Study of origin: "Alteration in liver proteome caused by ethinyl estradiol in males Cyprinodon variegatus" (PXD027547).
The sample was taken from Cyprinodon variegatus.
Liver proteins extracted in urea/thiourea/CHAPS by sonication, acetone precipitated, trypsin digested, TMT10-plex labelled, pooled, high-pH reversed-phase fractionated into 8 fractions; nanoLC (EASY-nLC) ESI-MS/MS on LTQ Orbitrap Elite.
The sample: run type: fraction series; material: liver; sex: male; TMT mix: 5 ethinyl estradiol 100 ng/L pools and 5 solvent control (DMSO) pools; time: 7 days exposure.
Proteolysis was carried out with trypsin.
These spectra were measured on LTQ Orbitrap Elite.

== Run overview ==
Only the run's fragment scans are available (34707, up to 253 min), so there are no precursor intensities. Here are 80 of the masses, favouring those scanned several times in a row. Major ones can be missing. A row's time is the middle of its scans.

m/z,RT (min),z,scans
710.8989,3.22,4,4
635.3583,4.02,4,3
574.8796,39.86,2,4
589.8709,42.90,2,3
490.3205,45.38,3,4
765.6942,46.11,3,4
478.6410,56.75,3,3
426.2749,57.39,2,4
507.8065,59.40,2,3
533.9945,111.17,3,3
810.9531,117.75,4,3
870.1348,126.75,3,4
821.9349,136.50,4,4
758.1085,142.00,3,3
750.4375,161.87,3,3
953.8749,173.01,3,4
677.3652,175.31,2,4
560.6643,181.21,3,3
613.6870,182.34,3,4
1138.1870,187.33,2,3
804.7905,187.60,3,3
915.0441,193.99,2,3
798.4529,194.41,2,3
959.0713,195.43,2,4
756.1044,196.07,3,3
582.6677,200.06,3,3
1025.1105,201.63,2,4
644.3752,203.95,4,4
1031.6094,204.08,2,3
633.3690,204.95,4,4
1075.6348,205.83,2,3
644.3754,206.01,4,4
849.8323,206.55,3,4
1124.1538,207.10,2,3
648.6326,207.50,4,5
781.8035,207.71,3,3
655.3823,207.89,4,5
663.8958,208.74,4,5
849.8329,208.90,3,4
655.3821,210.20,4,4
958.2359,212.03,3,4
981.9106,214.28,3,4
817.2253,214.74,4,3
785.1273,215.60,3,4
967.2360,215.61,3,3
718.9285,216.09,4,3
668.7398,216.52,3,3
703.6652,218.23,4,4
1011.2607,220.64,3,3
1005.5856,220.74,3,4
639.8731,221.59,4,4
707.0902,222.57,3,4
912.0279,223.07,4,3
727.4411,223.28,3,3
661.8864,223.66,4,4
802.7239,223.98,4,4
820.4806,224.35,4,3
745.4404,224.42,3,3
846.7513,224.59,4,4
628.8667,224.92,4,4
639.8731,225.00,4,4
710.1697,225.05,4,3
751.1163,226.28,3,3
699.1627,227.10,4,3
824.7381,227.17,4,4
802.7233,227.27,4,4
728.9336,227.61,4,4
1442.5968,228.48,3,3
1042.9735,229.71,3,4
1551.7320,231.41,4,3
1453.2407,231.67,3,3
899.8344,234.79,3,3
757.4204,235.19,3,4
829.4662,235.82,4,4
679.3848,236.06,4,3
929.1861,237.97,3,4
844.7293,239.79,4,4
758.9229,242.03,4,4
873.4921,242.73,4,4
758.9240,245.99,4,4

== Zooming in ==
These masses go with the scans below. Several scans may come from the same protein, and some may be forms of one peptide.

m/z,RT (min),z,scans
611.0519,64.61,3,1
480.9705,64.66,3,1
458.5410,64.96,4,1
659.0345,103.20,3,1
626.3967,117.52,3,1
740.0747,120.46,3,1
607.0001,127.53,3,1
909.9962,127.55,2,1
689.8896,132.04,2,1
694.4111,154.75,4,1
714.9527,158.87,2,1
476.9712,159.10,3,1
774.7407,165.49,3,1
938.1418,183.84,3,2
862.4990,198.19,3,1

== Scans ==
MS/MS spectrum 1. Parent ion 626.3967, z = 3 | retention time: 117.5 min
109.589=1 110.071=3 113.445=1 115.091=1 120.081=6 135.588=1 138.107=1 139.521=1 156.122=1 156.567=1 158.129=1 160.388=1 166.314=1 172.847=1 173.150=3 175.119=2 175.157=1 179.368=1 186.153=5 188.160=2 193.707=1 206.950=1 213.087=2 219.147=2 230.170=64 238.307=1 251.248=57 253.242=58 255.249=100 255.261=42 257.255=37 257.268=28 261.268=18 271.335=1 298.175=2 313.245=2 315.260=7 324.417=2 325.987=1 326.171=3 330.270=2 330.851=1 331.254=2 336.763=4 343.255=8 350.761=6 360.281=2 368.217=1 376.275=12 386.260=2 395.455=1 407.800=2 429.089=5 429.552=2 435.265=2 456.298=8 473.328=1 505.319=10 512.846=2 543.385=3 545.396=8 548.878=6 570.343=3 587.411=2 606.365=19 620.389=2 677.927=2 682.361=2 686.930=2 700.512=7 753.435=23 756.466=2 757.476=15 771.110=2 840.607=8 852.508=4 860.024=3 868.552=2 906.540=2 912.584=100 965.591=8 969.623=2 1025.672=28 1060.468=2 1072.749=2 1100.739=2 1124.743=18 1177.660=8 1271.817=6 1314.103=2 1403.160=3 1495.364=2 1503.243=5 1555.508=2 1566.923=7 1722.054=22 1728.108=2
Marked peaks:
120.081  imm(F)
230.170  cleaved tag
315.260  a1
326.171  internal PDL
343.255  b1
350.761  b2++
368.217  y4-H2O++
376.275  y1
505.319  y2
570.343  internal K(tmt)PD
606.365  y3
620.389  prec-H2O+++
677.927  b8-H2O++
686.930  b8++
700.512  b2
753.435  y4
852.508  y5
912.584  b4
965.591  y6
1025.672  b5
1124.743  b6
1177.660  y8
1271.817  b7
ID: (tmt)-IK(tmt)PDLVFTEK(tmt) (0.99)
From: T-complex protein 1 subunit gamma (A0A3Q2DJW8)

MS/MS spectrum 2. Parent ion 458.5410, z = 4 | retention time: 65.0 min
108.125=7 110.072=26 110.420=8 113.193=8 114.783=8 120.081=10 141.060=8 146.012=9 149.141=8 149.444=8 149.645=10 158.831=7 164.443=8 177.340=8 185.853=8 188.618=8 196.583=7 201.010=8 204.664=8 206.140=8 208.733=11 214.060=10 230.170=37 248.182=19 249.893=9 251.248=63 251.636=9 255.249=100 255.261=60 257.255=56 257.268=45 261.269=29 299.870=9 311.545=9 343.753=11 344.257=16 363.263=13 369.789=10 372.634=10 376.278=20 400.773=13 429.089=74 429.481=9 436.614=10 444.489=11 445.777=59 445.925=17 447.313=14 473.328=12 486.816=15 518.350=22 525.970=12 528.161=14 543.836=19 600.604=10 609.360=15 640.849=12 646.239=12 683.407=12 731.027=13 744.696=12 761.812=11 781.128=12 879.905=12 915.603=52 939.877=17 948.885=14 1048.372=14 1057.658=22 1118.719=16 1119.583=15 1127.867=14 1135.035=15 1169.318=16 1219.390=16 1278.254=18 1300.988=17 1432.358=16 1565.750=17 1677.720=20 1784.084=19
Marked peaks:
230.170  cleaved tag
343.753  b2++
376.278  y1
447.313  y2
486.816  b5++
518.350  y3
543.836  b6++
915.603  b4
ID: (tmt)-K(tmt)VQTGNINAAK(tmt) (0.90)
From: T-complex protein 1 subunit gamma (A0A3Q2DJW8)

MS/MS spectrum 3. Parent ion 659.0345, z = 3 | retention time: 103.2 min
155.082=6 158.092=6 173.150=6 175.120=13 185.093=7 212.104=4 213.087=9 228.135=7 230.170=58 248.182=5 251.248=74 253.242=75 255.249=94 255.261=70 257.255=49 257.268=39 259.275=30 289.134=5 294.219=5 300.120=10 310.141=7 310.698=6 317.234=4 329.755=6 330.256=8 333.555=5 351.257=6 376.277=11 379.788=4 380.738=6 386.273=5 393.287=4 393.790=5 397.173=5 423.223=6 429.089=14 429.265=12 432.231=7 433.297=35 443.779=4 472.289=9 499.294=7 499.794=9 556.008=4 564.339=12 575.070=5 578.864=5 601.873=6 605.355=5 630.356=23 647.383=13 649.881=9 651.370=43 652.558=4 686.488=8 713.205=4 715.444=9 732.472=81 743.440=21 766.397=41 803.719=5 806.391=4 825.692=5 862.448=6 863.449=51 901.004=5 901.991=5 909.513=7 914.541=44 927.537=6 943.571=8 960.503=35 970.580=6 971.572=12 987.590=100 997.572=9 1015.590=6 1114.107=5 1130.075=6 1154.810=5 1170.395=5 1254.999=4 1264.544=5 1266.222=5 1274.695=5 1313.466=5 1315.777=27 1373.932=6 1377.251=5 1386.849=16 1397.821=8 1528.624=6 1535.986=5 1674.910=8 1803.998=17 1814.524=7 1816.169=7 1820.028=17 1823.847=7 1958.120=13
Marked peaks:
230.170  cleaved tag
300.120  internal PDS
310.141  internal PPD
376.277  y1
380.738  b4++
386.273  b1
397.173  internal PPDS
423.223  y6-H2O++
429.265  b5++
432.231  y6++
433.297  y2
499.294  b7-H2O++
564.339  y3
605.355  b9++
630.356  b3-NH3
647.383  b3
651.370  y4
743.440  b4-NH3
766.397  y5
863.449  y6
914.541  b6
960.503  y7
987.590  a7
997.572  b7-H2O
1015.590  b7
ID: (tmt)-RFNLPGTPPDSMGK(tmt) (0.99)
From: Rab GDP dissociation inhibitor (A0A3Q2CAZ5)

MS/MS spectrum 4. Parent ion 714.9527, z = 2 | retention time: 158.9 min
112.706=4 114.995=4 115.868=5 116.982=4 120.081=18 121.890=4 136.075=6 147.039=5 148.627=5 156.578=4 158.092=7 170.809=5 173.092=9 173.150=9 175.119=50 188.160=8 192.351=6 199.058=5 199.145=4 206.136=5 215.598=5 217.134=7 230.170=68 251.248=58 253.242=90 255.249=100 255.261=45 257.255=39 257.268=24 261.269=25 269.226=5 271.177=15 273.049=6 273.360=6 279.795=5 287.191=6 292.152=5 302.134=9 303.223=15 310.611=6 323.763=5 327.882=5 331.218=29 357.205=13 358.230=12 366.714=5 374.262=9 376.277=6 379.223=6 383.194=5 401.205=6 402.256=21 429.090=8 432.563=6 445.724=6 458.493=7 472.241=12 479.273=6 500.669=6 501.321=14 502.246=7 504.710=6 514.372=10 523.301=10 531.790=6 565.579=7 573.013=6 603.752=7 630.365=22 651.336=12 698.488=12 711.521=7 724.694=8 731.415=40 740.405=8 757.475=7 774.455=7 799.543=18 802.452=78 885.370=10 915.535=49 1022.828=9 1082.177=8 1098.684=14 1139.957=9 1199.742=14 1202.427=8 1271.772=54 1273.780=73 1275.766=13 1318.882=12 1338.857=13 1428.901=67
Marked peaks:
158.092  y1-NH3
175.119  y1
230.170  cleaved tag
271.177  y2-NH3
302.134  internal ETA
303.223  a1
331.218  b1
374.262  a2
401.205  internal AVET
402.256  b2
501.321  b3
514.372  y4
630.365  b4
698.488  y6
731.415  b5
774.455  a6
799.543  y7
802.452  b6
915.535  b7
1098.684  y10
1428.901  prec
ID: (tmt)-TAVETAILLLR (0.99)
From: T-complex protein 1 subunit gamma (A0A3Q2DJW8)

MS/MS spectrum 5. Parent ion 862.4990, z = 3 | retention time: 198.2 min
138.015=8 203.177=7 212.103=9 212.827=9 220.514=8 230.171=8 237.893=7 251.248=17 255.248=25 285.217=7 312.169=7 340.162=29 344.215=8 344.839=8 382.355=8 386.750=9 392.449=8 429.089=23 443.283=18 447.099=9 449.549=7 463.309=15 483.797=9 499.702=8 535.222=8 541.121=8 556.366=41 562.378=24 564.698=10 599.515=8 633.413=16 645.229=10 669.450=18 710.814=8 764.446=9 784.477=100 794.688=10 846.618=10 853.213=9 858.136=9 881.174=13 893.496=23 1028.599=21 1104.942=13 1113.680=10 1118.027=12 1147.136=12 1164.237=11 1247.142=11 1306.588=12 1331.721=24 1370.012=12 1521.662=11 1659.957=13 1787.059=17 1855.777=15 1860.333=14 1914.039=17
Marked peaks:
212.103  internal PGG
230.171  cleaved tag
340.162  internal PGGGA
344.215  b1
443.283  b2
463.309  y2
556.366  b3
562.378  y3
633.413  y4
669.450  b4
784.477  b5
893.496  y6
1028.599  b7
1331.721  y12
ID: (tmt)-NVLLDPFLLPGGGAVEMAVSK(tmt) (0.99)
From: T-complex protein 1 subunit gamma (A0A3Q2DJW8)

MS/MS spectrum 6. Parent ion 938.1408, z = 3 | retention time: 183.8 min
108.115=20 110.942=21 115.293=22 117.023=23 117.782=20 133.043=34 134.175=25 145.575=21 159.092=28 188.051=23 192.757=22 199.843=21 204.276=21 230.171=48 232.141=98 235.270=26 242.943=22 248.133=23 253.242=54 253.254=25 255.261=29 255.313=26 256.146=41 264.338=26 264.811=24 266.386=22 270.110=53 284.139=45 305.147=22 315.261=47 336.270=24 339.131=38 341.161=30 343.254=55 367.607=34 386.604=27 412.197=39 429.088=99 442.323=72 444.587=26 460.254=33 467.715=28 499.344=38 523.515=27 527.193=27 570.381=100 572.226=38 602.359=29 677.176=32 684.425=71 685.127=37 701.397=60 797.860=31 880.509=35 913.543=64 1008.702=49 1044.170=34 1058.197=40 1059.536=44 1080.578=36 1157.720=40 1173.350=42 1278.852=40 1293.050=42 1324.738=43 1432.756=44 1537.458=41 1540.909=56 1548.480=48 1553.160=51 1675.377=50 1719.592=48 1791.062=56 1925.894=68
Marked peaks:
133.043  imm(C(cam))
159.092  imm(W)
230.171  cleaved tag
232.141  y2
270.110  internal PGD
315.261  a1
343.254  b1
412.197  internal PWQ
442.323  b2
460.254  y4
499.344  b3
527.193  internal PGDC(cam)P
570.381  b4
572.226  internal C(cam)PWQ
684.425  b5
701.397  y6
913.543  y8
1059.536  b8
1324.738  y11
ID: (tmt)-LVGANQC(cam)SPGDC(cam)PWQVLLQLDGR (0.99)
From: Coagulation factor VIIi (A0A3Q2CDE2)

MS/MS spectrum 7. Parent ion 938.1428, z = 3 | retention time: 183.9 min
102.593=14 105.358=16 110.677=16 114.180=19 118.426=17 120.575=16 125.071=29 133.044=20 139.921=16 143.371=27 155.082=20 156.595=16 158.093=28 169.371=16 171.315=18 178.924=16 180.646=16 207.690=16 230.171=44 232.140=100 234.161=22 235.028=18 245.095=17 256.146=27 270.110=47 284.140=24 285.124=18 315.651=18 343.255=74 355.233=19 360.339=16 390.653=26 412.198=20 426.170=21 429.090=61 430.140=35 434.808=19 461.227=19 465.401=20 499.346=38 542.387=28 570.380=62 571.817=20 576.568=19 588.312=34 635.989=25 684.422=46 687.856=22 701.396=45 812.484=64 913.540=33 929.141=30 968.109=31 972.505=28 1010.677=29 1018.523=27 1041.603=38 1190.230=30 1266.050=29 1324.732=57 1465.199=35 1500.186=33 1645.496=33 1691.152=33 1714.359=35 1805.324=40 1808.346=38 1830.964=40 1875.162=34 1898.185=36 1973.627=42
The same precursor as scan 6 and at about the same time. Shared peaks include that scan's b1, b3, b4, b5, y2, y6, y8 and y11.
Marked peaks:
133.044  imm(C(cam))
158.093  y1-NH3
230.171  cleaved tag
232.140  y2
270.110  internal PGD
343.255  b1
355.233  internal LLQ
412.198  internal PWQ
430.140  internal PGDC(cam)
499.346  b3
542.387  a4
570.380  b4
588.312  y5
684.422  b5
701.396  y6
812.484  b6
913.540  y8
972.505  b7
1041.603  y9
1324.732  y11
ID: (tmt)-LVGANQC(cam)SPGDC(cam)PWQVLLQLDGR (0.99)
From: Coagulation factor VIIi (A0A3Q2CDE2)

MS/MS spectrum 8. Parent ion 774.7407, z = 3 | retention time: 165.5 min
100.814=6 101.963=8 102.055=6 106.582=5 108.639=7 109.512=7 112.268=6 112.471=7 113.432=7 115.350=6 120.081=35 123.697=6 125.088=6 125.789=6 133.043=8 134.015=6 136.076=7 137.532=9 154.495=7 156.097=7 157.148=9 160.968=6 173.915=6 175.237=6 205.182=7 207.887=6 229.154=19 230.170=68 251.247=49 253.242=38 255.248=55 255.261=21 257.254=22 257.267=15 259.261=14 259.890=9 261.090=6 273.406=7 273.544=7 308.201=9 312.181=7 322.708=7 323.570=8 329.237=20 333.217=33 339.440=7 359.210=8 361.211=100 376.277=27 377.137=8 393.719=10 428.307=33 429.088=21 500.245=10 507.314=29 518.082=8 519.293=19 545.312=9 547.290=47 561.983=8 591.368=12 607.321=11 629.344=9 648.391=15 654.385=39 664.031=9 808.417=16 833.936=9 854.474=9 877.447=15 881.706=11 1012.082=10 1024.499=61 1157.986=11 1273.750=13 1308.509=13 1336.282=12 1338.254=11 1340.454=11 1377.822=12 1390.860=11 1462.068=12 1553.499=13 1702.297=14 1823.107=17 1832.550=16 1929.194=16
Marked peaks:
102.055  imm(E)
120.081  imm(F)
133.043  imm(C(cam))
136.076  imm(Y)
230.170  cleaved tag
329.237  b1
376.277  y1
428.307  b2
507.314  y2
591.368  b3
648.391  b4
654.385  y3
808.417  b5
877.447  b6-H2O
1024.499  b7
ID: (tmt)-VVYGC(cam)SELFNAAQFMK(tmt) (0.99)
From: Sec1 family domain containing 1 (A0A3Q2DUM2)

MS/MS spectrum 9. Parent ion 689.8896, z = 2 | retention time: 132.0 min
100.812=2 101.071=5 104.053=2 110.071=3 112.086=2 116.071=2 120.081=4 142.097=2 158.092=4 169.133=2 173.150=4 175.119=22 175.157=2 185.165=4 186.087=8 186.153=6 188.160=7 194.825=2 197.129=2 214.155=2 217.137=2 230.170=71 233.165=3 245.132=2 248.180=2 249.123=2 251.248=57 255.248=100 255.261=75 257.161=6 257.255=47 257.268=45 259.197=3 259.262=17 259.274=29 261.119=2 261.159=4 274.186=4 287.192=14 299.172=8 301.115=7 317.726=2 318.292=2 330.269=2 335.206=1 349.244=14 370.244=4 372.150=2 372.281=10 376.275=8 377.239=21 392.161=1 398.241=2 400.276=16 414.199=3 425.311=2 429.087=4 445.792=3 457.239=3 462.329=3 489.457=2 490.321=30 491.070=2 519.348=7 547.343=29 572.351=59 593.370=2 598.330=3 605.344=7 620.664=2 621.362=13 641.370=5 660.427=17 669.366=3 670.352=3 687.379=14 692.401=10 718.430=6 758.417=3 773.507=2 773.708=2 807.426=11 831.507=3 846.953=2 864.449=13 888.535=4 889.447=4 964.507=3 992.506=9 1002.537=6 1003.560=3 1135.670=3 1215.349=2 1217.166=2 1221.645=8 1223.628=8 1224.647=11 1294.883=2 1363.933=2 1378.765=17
Marked peaks:
101.071  imm(Q)
104.053  imm(M)
112.086  imm(R-NH3)
120.081  imm(F)
158.092  y1-NH3
175.119  y1
230.170  cleaved tag
257.161  y2-NH3
274.186  y2
299.172  internal GQL
301.115  internal N(deam)GQ
349.244  a1
370.244  y3-NH3
372.150  internal AN(deam)GQ
377.239  b1
398.241  internal GQLV
414.199  internal N(deam)GQL
462.329  a2
490.321  b2
572.351  y5
593.370  a3
621.362  b3
670.352  y6-NH3
687.379  y6
692.401  b4
758.417  y7
807.426  b5
864.449  b6
889.447  y8
964.507  a7
992.506  b7
1002.537  y9
1378.765  prec
ID: (tmt)-FLMAN(deam)GQLVR (0.99)
From: Rab GDP dissociation inhibitor (A0A3Q2CAZ5)

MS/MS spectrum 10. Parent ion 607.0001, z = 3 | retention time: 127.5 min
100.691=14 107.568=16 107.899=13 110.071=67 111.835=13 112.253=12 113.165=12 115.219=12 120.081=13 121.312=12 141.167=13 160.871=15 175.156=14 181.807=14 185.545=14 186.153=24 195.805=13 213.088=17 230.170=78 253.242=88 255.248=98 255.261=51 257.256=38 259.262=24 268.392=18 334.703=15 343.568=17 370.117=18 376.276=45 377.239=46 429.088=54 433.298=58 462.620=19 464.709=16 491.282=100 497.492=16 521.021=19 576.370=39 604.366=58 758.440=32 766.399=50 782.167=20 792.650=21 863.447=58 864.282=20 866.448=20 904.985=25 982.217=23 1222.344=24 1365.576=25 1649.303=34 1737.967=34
Compared with scan 3, the neutral mass is about 156.10 Da lighter. Shared peaks include that scan's y1, y2, y5 and y6. Moved by the same mass: scan 3's b3 to 491.282 (b2 here), b6 to 758.440 (b5 here).
Marked peaks:
120.081  imm(F)
230.170  cleaved tag
376.276  y1
377.239  b1
433.298  y2
491.282  b2
576.370  a3
604.366  b3
758.440  b5
766.399  y5
863.447  y6
ID: (tmt)-FNLPGTPPDSMGK(tmt) (0.99)
From: Rab GDP dissociation inhibitor (A0A3Q2CAZ5)

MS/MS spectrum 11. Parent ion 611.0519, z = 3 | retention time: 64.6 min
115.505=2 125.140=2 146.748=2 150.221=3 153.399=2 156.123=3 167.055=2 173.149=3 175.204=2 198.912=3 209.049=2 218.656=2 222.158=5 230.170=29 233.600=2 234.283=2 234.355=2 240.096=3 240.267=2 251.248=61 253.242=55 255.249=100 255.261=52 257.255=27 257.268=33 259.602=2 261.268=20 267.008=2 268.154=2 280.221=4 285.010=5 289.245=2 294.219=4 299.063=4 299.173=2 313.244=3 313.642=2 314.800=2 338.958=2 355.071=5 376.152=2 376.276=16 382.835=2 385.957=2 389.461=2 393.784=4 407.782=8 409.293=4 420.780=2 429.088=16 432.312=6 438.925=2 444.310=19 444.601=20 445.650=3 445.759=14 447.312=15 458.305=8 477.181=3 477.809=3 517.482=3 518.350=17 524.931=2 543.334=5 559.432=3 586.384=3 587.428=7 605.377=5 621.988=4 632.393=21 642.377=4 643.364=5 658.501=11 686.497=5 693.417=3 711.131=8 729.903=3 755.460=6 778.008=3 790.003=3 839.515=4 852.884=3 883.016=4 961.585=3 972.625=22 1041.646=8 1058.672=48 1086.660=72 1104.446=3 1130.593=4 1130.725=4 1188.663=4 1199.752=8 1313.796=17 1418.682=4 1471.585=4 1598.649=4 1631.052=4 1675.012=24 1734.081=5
Same neutral mass as scan 2, at another charge and at about the same time. Shared peaks include that scan's y1, y2 and y3.
Marked peaks:
230.170  cleaved tag
294.219  b1++
299.173  internal INA
376.276  y1
407.782  b3++
447.312  y2
458.305  b4++
477.809  b5-H2O++
518.350  y3
559.432  a1
587.428  b1
605.377  prec-NH3+++
632.393  y4
658.501  a2
686.497  b2
972.625  b5
1058.672  a6
1086.660  b6
1199.752  b7
1313.796  b8
ID: (tmt)-K(tmt)VQTGNINAAK(tmt) (0.99)
From: T-complex protein 1 subunit gamma (A0A3Q2DJW8)

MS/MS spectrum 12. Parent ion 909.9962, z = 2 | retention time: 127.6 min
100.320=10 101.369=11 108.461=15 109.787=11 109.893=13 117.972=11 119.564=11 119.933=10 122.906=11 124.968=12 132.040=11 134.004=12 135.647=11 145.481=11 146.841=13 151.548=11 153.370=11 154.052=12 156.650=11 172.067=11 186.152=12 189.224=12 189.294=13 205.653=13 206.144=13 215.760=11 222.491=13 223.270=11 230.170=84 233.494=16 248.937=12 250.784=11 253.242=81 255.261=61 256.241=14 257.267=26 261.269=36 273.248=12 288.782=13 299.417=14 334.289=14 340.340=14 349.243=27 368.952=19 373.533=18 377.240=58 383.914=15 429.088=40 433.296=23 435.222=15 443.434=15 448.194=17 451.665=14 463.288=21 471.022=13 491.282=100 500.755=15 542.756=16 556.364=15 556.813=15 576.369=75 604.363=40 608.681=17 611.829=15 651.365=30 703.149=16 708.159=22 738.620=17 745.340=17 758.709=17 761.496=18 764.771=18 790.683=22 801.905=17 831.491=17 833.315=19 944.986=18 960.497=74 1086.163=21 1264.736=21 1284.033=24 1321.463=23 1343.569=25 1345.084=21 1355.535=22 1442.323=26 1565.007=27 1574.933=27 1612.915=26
Same neutral mass as scan 10, at another charge and at about the same time. Shared peaks include that scan's b1, b2, b3 and y2.
Marked peaks:
230.170  cleaved tag
349.243  a1
377.240  b1
433.296  y2
463.288  a2
491.282  b2
576.369  a3
604.363  b3
651.365  y4
960.497  y7
ID: (tmt)-FNLPGTPPDSMGK(tmt) (0.99)
From: Rab GDP dissociation inhibitor (A0A3Q2CAZ5)

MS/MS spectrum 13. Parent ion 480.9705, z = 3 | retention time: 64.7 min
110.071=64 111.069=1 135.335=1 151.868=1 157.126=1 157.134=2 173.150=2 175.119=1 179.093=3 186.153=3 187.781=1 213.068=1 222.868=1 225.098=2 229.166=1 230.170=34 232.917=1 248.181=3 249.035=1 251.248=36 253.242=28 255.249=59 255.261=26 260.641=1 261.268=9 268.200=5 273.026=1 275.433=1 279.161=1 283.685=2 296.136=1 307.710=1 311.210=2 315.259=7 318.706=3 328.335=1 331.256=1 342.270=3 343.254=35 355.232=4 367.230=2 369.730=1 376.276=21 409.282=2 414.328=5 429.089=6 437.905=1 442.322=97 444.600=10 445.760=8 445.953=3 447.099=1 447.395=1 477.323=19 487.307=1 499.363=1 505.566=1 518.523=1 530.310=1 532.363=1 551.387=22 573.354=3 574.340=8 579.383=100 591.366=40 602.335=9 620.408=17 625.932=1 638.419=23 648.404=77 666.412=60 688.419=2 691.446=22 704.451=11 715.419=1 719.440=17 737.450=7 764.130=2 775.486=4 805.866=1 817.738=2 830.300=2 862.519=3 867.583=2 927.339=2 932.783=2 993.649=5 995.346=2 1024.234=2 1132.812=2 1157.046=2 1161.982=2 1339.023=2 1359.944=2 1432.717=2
Marked peaks:
110.071  imm(H)
225.098  internal HS
230.170  cleaved tag
296.136  internal HSA
315.259  a1
343.254  b1
376.276  y1
414.328  a2
442.322  b2
477.323  y2
551.387  a3
573.354  y3-H2O
574.340  y3-NH3
579.383  b3
591.366  y3
638.419  a4
648.404  b4-H2O
666.412  b4
704.451  y4
719.440  b5-H2O
737.450  b5
775.486  y5
862.519  y6
ID: (tmt)-IVHSAINTK(tmt) (0.99)
From: T-complex protein 1 subunit gamma (A0A3Q2DJW8)

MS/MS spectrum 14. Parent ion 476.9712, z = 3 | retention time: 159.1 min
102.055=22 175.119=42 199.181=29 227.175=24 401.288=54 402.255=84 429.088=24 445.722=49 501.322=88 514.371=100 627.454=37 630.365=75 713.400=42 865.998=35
The same neutral mass as scan 4, at another charge and at about the same time. Shared peaks include that scan's b2, b3, b4, y1 and y4.
Marked peaks:
102.055  imm(E)
175.119  y1
199.181  internal IL-CO
227.175  internal IL
401.288  y3
402.255  b2
501.322  b3
514.371  y4
627.454  y5
630.365  b4
713.400  b5-H2O
ID: (tmt)-TAVETAILLLR (0.99)
From: T-complex protein 1 subunit gamma (A0A3Q2DJW8)

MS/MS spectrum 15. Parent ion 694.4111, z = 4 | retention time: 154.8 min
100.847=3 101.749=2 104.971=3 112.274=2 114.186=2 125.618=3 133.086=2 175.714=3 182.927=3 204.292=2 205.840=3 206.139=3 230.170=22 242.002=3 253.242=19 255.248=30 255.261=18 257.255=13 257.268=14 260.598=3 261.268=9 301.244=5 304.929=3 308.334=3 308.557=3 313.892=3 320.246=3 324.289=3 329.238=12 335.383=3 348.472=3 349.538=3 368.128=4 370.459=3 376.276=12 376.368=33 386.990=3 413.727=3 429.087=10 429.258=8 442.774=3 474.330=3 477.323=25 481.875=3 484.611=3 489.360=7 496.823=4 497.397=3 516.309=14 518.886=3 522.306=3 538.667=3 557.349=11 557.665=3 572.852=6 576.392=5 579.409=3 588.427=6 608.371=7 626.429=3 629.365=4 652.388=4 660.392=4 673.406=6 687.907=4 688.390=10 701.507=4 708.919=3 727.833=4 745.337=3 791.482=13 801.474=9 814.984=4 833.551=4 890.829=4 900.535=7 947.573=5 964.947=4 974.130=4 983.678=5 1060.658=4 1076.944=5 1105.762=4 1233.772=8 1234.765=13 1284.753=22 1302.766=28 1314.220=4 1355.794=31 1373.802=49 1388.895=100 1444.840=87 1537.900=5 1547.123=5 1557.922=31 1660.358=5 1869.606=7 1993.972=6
Marked peaks:
230.170  cleaved tag
376.276  y1
477.323  y2
516.309  b5++
572.852  b6++
576.392  y3
608.371  b7++
791.482  y5
814.984  b12++
1284.753  b8-H2O
1302.766  b8
1355.794  b9-H2O
1373.802  b9
1444.840  b10
1557.922  b11
ID: (tmt)-SK(tmt)LEDIASAALAANAVSQVTK(tmt) (0.99)
From: Sec1 family domain containing 1 (A0A3Q2DUM2)
Another precursor seems to contribute: (tmt)-VIDMLVIK(tmt), charge 2, m/z 694.95; its peaks: y2 489.360, b3 557.349, y3 588.427, b4 688.390, y4 701.507, b5 801.474, y6 947.573, y7 1060.658

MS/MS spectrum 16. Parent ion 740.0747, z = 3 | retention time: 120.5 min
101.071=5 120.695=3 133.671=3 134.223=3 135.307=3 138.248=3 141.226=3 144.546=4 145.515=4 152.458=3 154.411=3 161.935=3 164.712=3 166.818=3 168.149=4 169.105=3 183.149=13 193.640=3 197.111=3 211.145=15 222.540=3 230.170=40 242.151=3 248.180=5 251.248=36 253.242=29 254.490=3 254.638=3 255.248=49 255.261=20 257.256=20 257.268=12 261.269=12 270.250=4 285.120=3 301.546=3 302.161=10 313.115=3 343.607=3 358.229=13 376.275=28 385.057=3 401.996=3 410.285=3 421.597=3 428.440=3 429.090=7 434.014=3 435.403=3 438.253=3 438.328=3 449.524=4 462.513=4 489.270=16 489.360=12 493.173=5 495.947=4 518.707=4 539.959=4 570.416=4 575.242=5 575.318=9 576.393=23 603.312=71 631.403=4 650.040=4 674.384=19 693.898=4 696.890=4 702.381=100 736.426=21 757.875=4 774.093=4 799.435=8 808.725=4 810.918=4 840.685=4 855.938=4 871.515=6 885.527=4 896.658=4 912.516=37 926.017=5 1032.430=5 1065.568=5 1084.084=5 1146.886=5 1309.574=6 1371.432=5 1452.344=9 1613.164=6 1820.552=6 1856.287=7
Marked peaks:
101.071  imm(Q)
230.170  cleaved tag
358.229  b1
376.275  y1
489.270  b2
489.360  y2
575.318  a3
576.393  y3
603.312  b3
674.384  a4
702.381  b4
736.426  y4
799.435  b5
912.516  b6
ID: (tmt)-QMNVPIIQNSQC(cam)SLK(tmt) (0.99)
From: Coagulation factor VIIi (A0A3Q2CDE2)

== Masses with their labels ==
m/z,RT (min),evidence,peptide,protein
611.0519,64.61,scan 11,(tmt)-K(tmt)VQTGNINAAK(tmt),T-complex protein 1 subunit gamma (A0A3Q2DJW8)
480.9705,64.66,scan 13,(tmt)-IVHSAINTK(tmt),T-complex protein 1 subunit gamma (A0A3Q2DJW8)
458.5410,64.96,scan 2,(tmt)-K(tmt)VQTGNINAAK(tmt),T-complex protein 1 subunit gamma (A0A3Q2DJW8)
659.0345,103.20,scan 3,(tmt)-RFNLPGTPPDSMGK(tmt),Rab GDP dissociation inhibitor (A0A3Q2CAZ5)
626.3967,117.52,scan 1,(tmt)-IK(tmt)PDLVFTEK(tmt),T-complex protein 1 subunit gamma (A0A3Q2DJW8)
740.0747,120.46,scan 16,(tmt)-QMNVPIIQNSQC(cam)SLK(tmt),Coagulation factor VIIi (A0A3Q2CDE2)
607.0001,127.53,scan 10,(tmt)-FNLPGTPPDSMGK(tmt),Rab GDP dissociation inhibitor (A0A3Q2CAZ5)
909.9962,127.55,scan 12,(tmt)-FNLPGTPPDSMGK(tmt),Rab GDP dissociation inhibitor (A0A3Q2CAZ5)
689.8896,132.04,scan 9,(tmt)-FLMAN(deam)GQLVR,Rab GDP dissociation inhibitor (A0A3Q2CAZ5)
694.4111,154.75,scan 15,(tmt)-SK(tmt)LEDIASAALAANAVSQVTK(tmt),Sec1 family domain containing 1 (A0A3Q2DUM2)
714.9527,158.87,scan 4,(tmt)-TAVETAILLLR,T-complex protein 1 subunit gamma (A0A3Q2DJW8)
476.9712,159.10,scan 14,(tmt)-TAVETAILLLR,T-complex protein 1 subunit gamma (A0A3Q2DJW8)
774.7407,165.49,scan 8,(tmt)-VVYGC(cam)SELFNAAQFMK(tmt),Sec1 family domain containing 1 (A0A3Q2DUM2)
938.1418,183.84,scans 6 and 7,(tmt)-LVGANQC(cam)SPGDC(cam)PWQVLLQLDGR,Coagulation factor VIIi (A0A3Q2CDE2)
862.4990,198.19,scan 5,(tmt)-NVLLDPFLLPGGGAVEMAVSK(tmt),T-complex protein 1 subunit gamma (A0A3Q2DJW8)

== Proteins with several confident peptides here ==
- Scans 1, 2, 4, 5, 11, 13 and 14: 5 peptides of T-complex protein 1 subunit gamma (A0A3Q2DJW8). These scans cover residues 20-30, 154-162, 284-293, 399-419 and 507-517 of its 540 residues.
- Scans 3, 9, 10 and 12: 3 peptides of Rab GDP dissociation inhibitor (A0A3Q2CAZ5). These scans cover residues 55-68 and 80-89 of its 263 residues.
- Scans 6, 7 and 16: 2 peptides of Coagulation factor VIIi (A0A3Q2CDE2). These scans cover residues 192-214 and 345-359 of its 452 residues.
- Scans 8 and 15: 2 peptides of Sec1 family domain containing 1 (A0A3Q2DUM2). These scans cover residues 89-109 and 561-576 of its 592 residues.